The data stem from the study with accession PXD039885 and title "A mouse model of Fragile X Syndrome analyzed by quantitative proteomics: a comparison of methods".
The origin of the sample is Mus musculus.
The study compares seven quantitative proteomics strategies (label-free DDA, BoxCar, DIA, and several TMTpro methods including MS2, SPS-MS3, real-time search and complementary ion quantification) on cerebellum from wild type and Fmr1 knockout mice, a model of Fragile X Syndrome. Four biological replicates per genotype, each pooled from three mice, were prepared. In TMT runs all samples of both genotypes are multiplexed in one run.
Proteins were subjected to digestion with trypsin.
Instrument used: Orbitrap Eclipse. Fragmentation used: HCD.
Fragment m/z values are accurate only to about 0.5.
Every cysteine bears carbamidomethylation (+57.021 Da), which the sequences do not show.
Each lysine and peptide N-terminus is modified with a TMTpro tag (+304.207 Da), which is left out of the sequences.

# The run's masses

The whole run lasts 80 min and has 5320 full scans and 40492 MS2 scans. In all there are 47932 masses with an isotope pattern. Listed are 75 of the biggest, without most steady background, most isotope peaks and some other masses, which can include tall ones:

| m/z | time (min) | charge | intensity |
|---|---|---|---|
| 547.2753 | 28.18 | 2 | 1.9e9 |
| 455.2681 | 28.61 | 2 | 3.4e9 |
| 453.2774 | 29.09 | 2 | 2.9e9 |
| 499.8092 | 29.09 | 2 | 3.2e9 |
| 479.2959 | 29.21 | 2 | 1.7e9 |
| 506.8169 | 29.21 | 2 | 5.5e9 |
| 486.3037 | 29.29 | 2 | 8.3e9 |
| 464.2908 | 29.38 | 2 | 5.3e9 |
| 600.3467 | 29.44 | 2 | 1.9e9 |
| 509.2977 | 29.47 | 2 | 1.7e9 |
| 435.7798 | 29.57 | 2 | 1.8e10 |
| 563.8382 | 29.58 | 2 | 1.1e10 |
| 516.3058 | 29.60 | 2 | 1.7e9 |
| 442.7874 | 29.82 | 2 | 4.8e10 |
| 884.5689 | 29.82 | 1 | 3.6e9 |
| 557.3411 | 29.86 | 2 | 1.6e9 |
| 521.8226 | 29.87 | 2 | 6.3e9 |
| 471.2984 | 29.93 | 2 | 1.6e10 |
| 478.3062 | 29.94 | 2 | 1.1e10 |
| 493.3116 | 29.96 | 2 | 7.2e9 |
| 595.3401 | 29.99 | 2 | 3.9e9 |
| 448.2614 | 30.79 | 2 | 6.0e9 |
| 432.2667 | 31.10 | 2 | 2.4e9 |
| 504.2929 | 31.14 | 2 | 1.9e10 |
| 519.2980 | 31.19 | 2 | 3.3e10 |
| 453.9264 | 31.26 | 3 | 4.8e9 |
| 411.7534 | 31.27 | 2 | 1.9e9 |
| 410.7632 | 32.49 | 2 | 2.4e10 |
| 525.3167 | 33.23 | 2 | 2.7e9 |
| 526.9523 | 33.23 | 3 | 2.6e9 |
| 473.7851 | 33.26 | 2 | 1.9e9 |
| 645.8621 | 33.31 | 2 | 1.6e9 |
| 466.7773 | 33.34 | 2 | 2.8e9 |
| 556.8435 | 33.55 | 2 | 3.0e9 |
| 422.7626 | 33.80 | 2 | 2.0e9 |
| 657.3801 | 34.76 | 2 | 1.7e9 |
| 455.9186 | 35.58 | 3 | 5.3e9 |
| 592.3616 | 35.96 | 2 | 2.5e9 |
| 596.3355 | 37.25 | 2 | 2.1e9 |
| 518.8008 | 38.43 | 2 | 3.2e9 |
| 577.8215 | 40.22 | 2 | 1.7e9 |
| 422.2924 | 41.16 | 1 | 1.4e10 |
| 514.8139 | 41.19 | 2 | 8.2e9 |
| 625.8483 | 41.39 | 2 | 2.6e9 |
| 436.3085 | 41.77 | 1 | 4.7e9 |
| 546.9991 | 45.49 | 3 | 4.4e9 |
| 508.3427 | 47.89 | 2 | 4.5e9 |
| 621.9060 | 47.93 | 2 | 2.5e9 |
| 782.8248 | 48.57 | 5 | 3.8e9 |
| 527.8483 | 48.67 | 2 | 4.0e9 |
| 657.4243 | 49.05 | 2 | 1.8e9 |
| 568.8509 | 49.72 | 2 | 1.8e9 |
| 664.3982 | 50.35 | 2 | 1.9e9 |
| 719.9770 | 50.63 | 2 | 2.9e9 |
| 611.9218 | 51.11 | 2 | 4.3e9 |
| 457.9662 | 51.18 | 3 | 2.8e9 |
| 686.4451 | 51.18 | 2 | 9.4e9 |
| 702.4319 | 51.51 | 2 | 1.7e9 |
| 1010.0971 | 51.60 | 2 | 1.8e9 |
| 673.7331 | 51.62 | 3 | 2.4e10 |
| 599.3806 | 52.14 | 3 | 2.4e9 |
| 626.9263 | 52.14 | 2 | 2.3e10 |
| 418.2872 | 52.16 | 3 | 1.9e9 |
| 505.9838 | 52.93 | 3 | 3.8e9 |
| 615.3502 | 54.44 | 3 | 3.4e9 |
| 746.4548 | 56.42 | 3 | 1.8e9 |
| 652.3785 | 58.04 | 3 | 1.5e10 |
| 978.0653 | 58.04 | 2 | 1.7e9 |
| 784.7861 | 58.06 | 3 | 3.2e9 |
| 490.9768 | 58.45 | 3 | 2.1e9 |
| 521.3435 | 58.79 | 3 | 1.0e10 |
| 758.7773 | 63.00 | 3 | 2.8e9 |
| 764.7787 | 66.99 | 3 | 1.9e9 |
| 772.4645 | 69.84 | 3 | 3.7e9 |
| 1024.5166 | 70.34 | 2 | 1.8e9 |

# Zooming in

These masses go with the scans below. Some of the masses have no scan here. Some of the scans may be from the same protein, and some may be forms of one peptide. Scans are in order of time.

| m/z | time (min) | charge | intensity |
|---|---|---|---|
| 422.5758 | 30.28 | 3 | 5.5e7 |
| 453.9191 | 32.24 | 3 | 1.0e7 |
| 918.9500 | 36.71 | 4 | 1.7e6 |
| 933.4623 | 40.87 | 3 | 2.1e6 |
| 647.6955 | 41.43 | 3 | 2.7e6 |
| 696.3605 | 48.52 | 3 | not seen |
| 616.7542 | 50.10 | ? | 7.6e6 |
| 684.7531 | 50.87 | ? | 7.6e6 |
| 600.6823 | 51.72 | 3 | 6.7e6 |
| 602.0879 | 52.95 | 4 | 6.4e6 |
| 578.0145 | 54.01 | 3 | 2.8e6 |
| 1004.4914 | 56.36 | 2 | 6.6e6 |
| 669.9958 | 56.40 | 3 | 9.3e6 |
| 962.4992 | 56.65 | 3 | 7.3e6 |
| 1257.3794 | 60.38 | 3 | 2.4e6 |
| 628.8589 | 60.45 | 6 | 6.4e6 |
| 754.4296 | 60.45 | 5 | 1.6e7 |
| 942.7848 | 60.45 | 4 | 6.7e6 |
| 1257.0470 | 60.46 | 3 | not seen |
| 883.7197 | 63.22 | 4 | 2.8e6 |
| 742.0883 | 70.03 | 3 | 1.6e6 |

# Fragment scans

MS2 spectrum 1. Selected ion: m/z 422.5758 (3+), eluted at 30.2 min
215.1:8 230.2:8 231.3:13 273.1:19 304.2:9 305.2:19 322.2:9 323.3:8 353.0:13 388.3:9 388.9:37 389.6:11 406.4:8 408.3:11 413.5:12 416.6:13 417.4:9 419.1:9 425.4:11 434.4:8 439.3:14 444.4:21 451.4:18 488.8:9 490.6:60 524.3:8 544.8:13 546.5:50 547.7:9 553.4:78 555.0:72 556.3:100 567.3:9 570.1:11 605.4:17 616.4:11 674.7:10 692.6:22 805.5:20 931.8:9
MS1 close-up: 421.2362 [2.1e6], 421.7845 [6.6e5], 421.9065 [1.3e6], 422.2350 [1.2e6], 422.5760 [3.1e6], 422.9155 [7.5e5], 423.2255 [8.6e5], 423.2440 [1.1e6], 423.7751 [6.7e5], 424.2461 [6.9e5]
Fragment assignments: 490.6 -> y4; 605.4 -> y5; 692.6 -> y6; 805.5 -> y7; 231.3 -> b1++; 388.9 -> b4++; 439.3 -> b5++; 546.5 -> a2 or b7++
Interpretation: RLSDTVDR
P(correct): 0.99
Source protein: Liprin-alpha-2 (Ppfia2, Q8BSS9)

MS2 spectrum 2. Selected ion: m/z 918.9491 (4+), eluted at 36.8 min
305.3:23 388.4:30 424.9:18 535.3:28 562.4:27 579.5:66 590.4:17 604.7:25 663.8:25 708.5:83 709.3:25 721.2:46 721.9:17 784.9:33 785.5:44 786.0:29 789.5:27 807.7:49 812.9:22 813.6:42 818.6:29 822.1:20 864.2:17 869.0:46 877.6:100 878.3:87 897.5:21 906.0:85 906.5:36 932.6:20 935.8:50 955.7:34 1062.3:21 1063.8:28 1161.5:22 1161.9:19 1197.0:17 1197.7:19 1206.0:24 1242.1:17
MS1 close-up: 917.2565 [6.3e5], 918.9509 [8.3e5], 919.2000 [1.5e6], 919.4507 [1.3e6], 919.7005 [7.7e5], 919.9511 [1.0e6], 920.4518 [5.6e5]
Fragment assignments: 579.5 -> y2; 708.5 -> y3; 807.7 -> y4; 935.8 -> y6; 1063.8 -> y7; 535.3 -> b2; 818.6 -> b4; 955.7 -> b5; 1197.7 -> b8; 721.2 -> b10++; 784.9 -> b11++; 813.6 -> b12++; 877.6 -> b13++; 906.0 -> b14++; 1062.3 -> b17++; 1206.0 -> b20++; 562.4 -> y2-NH3; 789.5 -> y4-H2O; 709.3 -> y3 iso1
Interpretation: ETPWHGQGQDQGQGPSQESAAEQGAVEKQ
P(correct): 0.99
Source protein: Synaptophysin-like protein 2 (Sypl2, O89104)

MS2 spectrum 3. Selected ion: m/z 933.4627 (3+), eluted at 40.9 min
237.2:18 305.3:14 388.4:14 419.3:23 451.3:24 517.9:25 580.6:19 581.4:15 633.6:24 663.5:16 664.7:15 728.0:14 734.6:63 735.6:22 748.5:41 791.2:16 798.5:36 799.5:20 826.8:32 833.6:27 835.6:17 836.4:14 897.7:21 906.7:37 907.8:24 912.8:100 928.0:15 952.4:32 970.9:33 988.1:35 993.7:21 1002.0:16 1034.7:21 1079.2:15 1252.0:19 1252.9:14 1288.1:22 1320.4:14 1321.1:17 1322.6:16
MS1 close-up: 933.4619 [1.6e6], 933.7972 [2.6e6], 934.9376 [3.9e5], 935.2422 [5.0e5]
Fragment assignments: 451.3 -> y1; 580.6 -> y2; 798.5 -> y4; 897.7 -> y5; 1034.7 -> y6; 517.9 -> y6++; 419.3 -> b1; 633.6 -> b3; 748.5 -> b4; 835.6 -> b5; 906.7 -> b6; 993.7 -> b7; 791.2 -> b12++; 826.8 -> b13++; 799.5 -> y4 iso1; 907.8 -> b6 iso1
Interpretation: NVDDSASEESNQALHVAM(+15.99)EK
P(correct): 0.99
Source protein: Golgin subfamily A member 2 (Golga2, Q921M4)

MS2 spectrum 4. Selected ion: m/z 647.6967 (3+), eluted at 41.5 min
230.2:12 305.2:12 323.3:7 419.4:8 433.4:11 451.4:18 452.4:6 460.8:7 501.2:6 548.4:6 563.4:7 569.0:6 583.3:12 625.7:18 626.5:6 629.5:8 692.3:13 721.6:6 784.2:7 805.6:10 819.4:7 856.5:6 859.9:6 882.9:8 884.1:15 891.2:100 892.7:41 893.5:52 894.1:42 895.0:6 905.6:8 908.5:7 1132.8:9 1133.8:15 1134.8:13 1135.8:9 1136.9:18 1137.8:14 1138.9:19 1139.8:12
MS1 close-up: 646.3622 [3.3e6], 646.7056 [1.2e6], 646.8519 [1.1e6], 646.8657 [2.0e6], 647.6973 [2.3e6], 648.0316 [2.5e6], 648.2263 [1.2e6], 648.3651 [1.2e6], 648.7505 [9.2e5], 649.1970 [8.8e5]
Fragment assignments: 1136.9 -> y7; 569.0 -> y7++; 625.7 -> y8++; 563.4 -> b2; 805.6 -> b4; 892.7 -> b5; 784.2 -> b8++; 884.1 -> b10++; 1137.8 -> y7 iso1
Interpretation: EEEISELKAER
P(correct): 0.99
Source protein: Liprin-alpha-2 (Ppfia2, Q8BSS9)

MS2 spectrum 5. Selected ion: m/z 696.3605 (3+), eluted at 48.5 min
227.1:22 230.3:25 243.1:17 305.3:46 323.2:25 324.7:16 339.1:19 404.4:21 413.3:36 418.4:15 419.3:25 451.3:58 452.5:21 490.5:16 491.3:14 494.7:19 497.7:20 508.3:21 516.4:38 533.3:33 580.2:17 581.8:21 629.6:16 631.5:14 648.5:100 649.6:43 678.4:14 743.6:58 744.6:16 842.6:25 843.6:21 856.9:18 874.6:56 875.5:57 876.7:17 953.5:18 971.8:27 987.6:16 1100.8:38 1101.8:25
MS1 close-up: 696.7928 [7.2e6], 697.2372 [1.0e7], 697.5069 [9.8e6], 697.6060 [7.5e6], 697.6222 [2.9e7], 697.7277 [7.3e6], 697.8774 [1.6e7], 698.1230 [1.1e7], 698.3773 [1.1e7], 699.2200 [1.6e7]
Fragment assignments: 516.4 -> y4; 629.6 -> y5; 743.6 -> y6; 842.6 -> y7; 971.8 -> y8; 1100.8 -> y9; 419.3 -> b1; 533.3 -> b2; 648.5 -> b3; 874.6 -> b5; 987.6 -> b6; 631.5 -> b3-NH3; 649.6 -> b3 iso1; 744.6 -> y6 iso1; 1101.8 -> y9 iso1
Interpretation: NNDPELEEVNLNNIR
P(correct): 0.99
Source protein: Tropomodulin-1 (Tmod1, P49813)

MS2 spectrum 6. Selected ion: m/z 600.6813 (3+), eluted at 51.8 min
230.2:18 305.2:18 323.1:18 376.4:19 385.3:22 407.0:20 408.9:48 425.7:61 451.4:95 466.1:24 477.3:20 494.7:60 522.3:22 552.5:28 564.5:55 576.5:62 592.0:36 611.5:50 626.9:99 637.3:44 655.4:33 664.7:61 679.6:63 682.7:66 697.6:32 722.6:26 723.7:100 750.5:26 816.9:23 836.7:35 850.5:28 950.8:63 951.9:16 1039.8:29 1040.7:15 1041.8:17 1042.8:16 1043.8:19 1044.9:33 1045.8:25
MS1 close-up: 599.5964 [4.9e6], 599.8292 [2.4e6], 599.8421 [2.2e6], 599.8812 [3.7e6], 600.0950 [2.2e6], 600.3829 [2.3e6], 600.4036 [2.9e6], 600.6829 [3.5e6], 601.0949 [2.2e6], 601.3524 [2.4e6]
Fragment assignments: 451.4 -> y1; 611.5 -> y2; 682.7 -> y3; 850.5 -> y5; 425.7 -> y5++; 376.4 -> b1; 477.3 -> b2; 576.5 -> b3; 723.7 -> b4; 836.7 -> b5; 950.8 -> b6; 951.9 -> b6 iso1
Interpretation: ATVFLNPAACK
P(correct): 0.99
Source protein: Acylglycerol kinase, mitochondrial (Agk, Q9ESW4)

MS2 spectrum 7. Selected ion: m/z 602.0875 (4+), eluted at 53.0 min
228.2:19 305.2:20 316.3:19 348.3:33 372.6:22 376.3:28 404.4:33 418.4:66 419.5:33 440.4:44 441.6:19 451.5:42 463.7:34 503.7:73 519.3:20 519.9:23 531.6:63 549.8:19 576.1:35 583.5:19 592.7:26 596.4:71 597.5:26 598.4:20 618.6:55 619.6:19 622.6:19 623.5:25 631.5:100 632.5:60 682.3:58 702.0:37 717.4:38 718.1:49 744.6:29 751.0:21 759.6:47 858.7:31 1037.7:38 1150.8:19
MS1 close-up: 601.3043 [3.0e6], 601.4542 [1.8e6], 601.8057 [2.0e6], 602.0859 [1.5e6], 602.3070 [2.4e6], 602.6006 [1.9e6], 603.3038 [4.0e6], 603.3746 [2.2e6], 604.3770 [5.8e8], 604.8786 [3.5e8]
Fragment assignments: 1037.7 -> y9; 1150.8 -> y10; 576.1 -> y10++; 682.3 -> y12++; 717.4 -> y13++; 463.7 -> b2; 631.5 -> b4; 316.3 -> b4++; 744.6 -> b5; 858.7 -> b6; 596.4 -> b15+++; 623.5 -> y11-H2O++
Interpretation: GTPALNIAVLLGHSHDVTER as its M+1 isotope
P(correct): 0.99
Source protein: Glutamate receptor ionotropic, NMDA 2A (Grin2a, P35436)

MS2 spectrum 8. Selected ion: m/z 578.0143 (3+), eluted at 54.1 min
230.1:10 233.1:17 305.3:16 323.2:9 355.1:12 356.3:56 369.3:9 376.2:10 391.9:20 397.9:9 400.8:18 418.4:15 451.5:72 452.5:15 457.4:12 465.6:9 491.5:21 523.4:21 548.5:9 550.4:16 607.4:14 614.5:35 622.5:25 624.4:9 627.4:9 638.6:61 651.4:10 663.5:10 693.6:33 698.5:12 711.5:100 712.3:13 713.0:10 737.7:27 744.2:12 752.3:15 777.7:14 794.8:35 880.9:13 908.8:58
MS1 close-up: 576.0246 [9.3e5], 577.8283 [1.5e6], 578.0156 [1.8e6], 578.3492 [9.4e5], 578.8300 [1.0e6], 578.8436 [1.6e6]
Fragment assignments: 451.5 -> y1; 614.5 -> y2; 711.5 -> y3; 356.3 -> y3++; 491.5 -> b2; 638.6 -> b3; 737.7 -> b4; 794.8 -> b5; 397.9 -> b5++; 908.8 -> b6; 693.6 -> y3-H2O; 452.5 -> y1 iso1; 712.3 -> y3 iso1
Interpretation: SVFVGNLPYK
P(correct): 0.99
Source protein: RNA-binding protein 34 (Rbm34, Q8C5L7)

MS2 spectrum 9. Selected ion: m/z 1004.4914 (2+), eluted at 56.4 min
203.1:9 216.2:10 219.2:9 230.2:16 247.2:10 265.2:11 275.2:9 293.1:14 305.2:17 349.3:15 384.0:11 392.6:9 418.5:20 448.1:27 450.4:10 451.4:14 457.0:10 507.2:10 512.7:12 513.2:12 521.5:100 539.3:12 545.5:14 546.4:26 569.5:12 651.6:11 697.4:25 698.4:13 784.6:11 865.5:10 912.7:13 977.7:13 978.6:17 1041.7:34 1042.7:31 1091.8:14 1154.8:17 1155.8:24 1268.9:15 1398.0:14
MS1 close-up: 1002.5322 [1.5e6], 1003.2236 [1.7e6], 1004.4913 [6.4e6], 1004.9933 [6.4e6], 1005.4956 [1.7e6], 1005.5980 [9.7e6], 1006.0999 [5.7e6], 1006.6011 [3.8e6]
Fragment assignments: 219.2 -> y2; 392.6 -> b1; 539.3 -> b2; 697.4 -> b4; 784.6 -> b5; 912.7 -> b6; 1041.7 -> b7; 1154.8 -> b8; 521.5 -> b2-H2O; 698.4 -> b4 iso1
Interpretation: SM(+15.99)GTSQELLEYETTV
P(correct): 0.99
Source protein: XK-related protein 7 (Xkr7, Q5GH64)

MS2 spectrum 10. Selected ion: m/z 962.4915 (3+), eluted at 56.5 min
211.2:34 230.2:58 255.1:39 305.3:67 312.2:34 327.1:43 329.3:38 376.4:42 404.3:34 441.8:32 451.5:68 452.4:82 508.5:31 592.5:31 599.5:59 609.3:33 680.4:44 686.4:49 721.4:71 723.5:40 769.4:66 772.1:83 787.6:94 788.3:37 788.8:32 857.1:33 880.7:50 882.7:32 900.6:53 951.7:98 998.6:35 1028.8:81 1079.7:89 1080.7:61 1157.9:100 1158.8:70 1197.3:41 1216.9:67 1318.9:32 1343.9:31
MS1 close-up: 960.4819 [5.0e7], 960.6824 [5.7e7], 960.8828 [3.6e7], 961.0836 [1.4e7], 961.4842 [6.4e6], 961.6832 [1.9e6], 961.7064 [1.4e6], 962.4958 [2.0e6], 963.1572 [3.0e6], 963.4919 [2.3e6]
Fragment assignments: 329.3 -> y3; 680.4 -> y6; 880.7 -> y8; 951.7 -> y9; 1079.7 -> y10; 1216.9 -> y11; 609.3 -> y11++; 723.5 -> y13++; 772.1 -> y14++; 452.4 -> b1; 599.5 -> b2; 686.4 -> b3; 787.6 -> b4; 900.6 -> b5; 1028.8 -> b6; 1157.9 -> b7; 1343.9 -> b8; 1080.7 -> y10 iso1; 1158.8 -> b7 iso1
Interpretation: FFSTLQEWPQTHQASISYTGPR
P(correct): 0.99
Source protein: Acylglycerol kinase, mitochondrial (Agk, Q9ESW4)

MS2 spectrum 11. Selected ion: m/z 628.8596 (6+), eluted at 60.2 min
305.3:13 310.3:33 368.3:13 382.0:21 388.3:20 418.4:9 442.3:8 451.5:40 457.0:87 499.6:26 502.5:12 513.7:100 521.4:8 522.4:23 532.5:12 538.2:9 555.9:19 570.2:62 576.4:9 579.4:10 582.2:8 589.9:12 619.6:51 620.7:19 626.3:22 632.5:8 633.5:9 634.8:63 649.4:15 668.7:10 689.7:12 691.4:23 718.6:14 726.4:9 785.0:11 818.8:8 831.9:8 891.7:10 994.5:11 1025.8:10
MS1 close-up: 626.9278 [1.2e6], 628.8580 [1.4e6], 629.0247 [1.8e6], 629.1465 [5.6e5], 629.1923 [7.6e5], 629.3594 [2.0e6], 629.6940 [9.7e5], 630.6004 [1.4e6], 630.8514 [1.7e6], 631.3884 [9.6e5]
Fragment assignments: 451.5 -> y1; 522.4 -> y2; 619.6 -> y3; 310.3 -> y3++; 634.8 -> y9++; 891.7 -> y14++; 442.3 -> b1; 668.7 -> b3; 457.0 -> b5++; 1025.8 -> b6; 513.7 -> b6++; 570.2 -> b7++; 994.5 -> b12++; 620.7 -> y3 iso1
Interpretation: HLIEDLIIESSKFPAAQPPDPNQPAK
P(correct): 0.90
Source protein: Dematin (Dmtn, Q9WV69)

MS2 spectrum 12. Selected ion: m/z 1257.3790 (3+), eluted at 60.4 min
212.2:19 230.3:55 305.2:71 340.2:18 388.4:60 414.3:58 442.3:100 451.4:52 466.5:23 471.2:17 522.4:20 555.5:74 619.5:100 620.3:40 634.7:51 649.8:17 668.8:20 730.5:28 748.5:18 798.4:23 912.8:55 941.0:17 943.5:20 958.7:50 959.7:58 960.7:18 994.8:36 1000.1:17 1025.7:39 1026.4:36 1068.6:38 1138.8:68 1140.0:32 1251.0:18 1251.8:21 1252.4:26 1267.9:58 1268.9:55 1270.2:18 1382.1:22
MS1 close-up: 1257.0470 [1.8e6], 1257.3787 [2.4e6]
Fragment assignments: 451.4 -> y1; 522.4 -> y2; 619.5 -> y3; 958.7 -> y6; 1267.9 -> y9; 634.7 -> y9++; 442.3 -> b1; 555.5 -> b2; 1025.7 -> b6; 1138.8 -> b7; 730.5 -> y4-NH3; 414.3 -> a1; 620.3 -> y3 iso1; 1140.0 -> b7 iso1; 1268.9 -> y9 iso1
Interpretation: HLIEDLIIESSKFPAAQPPDPNQPAK as its M+2 isotope
P(correct): 0.90
Source protein: Dematin (Dmtn, Q9WV69)

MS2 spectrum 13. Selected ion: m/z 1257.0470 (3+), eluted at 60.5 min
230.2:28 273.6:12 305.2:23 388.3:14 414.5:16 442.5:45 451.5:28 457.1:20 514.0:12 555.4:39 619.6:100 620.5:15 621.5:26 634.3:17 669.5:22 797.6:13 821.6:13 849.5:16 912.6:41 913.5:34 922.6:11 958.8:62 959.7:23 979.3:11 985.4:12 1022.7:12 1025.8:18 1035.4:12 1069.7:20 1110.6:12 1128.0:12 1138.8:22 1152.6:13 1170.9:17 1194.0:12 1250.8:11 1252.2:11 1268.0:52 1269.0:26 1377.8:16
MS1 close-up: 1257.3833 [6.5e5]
Fragment assignments: 451.5 -> y1; 619.6 -> y3; 958.8 -> y6; 1170.9 -> y8; 1268.0 -> y9; 442.5 -> b1; 555.4 -> b2; 797.6 -> b4; 912.6 -> b5; 457.1 -> b5++; 1025.8 -> b6; 1138.8 -> b7; 1377.8 -> y10-H2O; 414.5 -> a1; 620.5 -> y3 iso1; 959.7 -> y6 iso1; 1269.0 -> y9 iso1
Interpretation: HLIEDLIIESSKFPAAQPPDPNQPAK as its M+1 isotope
P(correct): 0.90
Source protein: Dematin (Dmtn, Q9WV69)

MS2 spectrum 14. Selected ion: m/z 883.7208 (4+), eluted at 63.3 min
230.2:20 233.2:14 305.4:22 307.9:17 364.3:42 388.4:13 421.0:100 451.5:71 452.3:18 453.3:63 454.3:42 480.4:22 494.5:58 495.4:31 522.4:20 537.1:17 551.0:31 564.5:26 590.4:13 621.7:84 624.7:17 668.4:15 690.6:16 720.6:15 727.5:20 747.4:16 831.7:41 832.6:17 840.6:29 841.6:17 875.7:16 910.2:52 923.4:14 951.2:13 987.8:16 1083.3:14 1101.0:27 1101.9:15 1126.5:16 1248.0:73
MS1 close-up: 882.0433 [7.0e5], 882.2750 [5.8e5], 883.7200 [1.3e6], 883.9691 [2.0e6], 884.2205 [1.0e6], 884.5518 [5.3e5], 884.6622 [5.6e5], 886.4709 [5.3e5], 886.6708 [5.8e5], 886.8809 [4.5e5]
Fragment assignments: 451.5 -> y1; 564.5 -> y2; 621.7 -> y3; 720.6 -> y4; 951.2 -> y16++; 307.9 -> b3++; 727.5 -> b4; 364.3 -> b4++; 840.6 -> b5; 421.0 -> b5++; 987.8 -> b6; 494.5 -> b6++; 1101.0 -> b7; 551.0 -> b7++; 1248.0 -> b8; 624.7 -> b8++; 452.3 -> y1 iso1; 841.6 -> b5 iso1; 1101.9 -> b7 iso1
Interpretation: HGDLLFLFPSSLAGPSSEM(+15.99)ETSTSVGLK
P(correct): 0.90
Source protein: Nuclear protein localization protein 4 homolog (Nploc4, P60670)

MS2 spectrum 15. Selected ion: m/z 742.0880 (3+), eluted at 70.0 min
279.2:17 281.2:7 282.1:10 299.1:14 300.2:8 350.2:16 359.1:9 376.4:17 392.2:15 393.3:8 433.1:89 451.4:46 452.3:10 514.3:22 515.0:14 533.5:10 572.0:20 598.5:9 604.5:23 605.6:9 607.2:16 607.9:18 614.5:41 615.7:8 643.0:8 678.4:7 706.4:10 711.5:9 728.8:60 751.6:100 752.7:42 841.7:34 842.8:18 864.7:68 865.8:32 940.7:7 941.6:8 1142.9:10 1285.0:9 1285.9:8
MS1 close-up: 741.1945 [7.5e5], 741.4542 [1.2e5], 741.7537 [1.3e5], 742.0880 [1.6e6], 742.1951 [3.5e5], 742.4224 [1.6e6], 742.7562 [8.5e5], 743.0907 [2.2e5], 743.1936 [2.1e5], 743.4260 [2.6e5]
Fragment assignments: 451.4 -> y1; 614.5 -> y2; 841.7 -> y4; 940.7 -> y5; 533.5 -> b2; 604.5 -> b3; 751.6 -> b4; 376.4 -> b4++; 864.7 -> b5; 433.1 -> b5++; 1142.9 -> b7; 572.0 -> b7++; 1285.0 -> b9; 643.0 -> b9++; 711.5 -> y3-NH3; 598.5 -> b8-H2O++; 728.8 -> y3 or y10-H2O++; 452.3 -> y1 iso1; 605.6 -> b3 iso1; 752.7 -> b4 iso1; 842.8 -> y4 iso1; 865.8 -> b5 iso1; 1285.9 -> b9 iso1
Interpretation: LDAFIYDAAVLNYK
P(correct): 0.99
Source protein: Glutamate receptor ionotropic, NMDA 2A (Grin2a, P35436)

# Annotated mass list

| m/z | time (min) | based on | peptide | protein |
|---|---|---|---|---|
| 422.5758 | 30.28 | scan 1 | RLSDTVDR | Ppfia2 |
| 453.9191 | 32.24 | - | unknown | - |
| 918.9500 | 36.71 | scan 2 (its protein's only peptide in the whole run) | ETPWHGQGQDQGQGPSQESAAEQGAVEKQ | Sypl2 (rests on one peptide) |
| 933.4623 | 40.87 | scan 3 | NVDDSASEESNQALHVAM(+15.99)EK | Golga2 |
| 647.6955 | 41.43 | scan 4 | EEEISELKAER | Ppfia2 |
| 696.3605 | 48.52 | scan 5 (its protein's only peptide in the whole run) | NNDPELEEVNLNNIR | Tmod1 (rests on one peptide) |
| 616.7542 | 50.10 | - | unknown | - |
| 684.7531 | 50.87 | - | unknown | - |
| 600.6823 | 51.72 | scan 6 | ATVFLNPAACK | Agk |
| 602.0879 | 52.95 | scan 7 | GTPALNIAVLLGHSHDVTER as its M+1 isotope | Grin2a |
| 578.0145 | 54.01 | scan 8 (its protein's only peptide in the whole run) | SVFVGNLPYK | Rbm34 (rests on one peptide) |
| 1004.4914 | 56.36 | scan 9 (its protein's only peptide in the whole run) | SM(+15.99)GTSQELLEYETTV | Xkr7 (rests on one peptide) |
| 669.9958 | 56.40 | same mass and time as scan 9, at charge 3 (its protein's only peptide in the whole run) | SM(+15.99)GTSQELLEYETTV | Xkr7 (rests on one peptide) |
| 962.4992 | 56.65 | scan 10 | FFSTLQEWPQTHQASISYTGPR | Agk |
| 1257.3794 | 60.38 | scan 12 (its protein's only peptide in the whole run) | HLIEDLIIESSKFPAAQPPDPNQPAK as its M+2 isotope | Dmtn (rests on one peptide) |
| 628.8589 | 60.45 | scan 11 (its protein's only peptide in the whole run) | HLIEDLIIESSKFPAAQPPDPNQPAK | Dmtn (rests on one peptide) |
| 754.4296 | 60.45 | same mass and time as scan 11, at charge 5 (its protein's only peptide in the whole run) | HLIEDLIIESSKFPAAQPPDPNQPAK | Dmtn (rests on one peptide) |
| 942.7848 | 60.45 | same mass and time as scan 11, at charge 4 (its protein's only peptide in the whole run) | HLIEDLIIESSKFPAAQPPDPNQPAK | Dmtn (rests on one peptide) |
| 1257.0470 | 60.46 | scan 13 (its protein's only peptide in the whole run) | HLIEDLIIESSKFPAAQPPDPNQPAK as its M+1 isotope | Dmtn (rests on one peptide) |
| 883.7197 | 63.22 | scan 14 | HGDLLFLFPSSLAGPSSEM(+15.99)ETSTSVGLK | Nploc4 |
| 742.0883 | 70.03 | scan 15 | LDAFIYDAAVLNYK | Grin2a |

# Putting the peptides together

- Scans 1 and 4: 2 peptides of Liprin-alpha-2 (Ppfia2, Q8BSS9). These scans cover residues 121-131 and 464-471 of its 1257 residues.
- Scans 6 and 10: 2 peptides of Acylglycerol kinase, mitochondrial (Agk, Q9ESW4). These scans cover residues 63-73 and 237-258 of its 421 residues.
- Scans 7 and 15: 2 peptides of Glutamate receptor ionotropic, NMDA 2A (Grin2a, P35436). These scans cover residues 30-49 and 725-738 of its 1464 residues.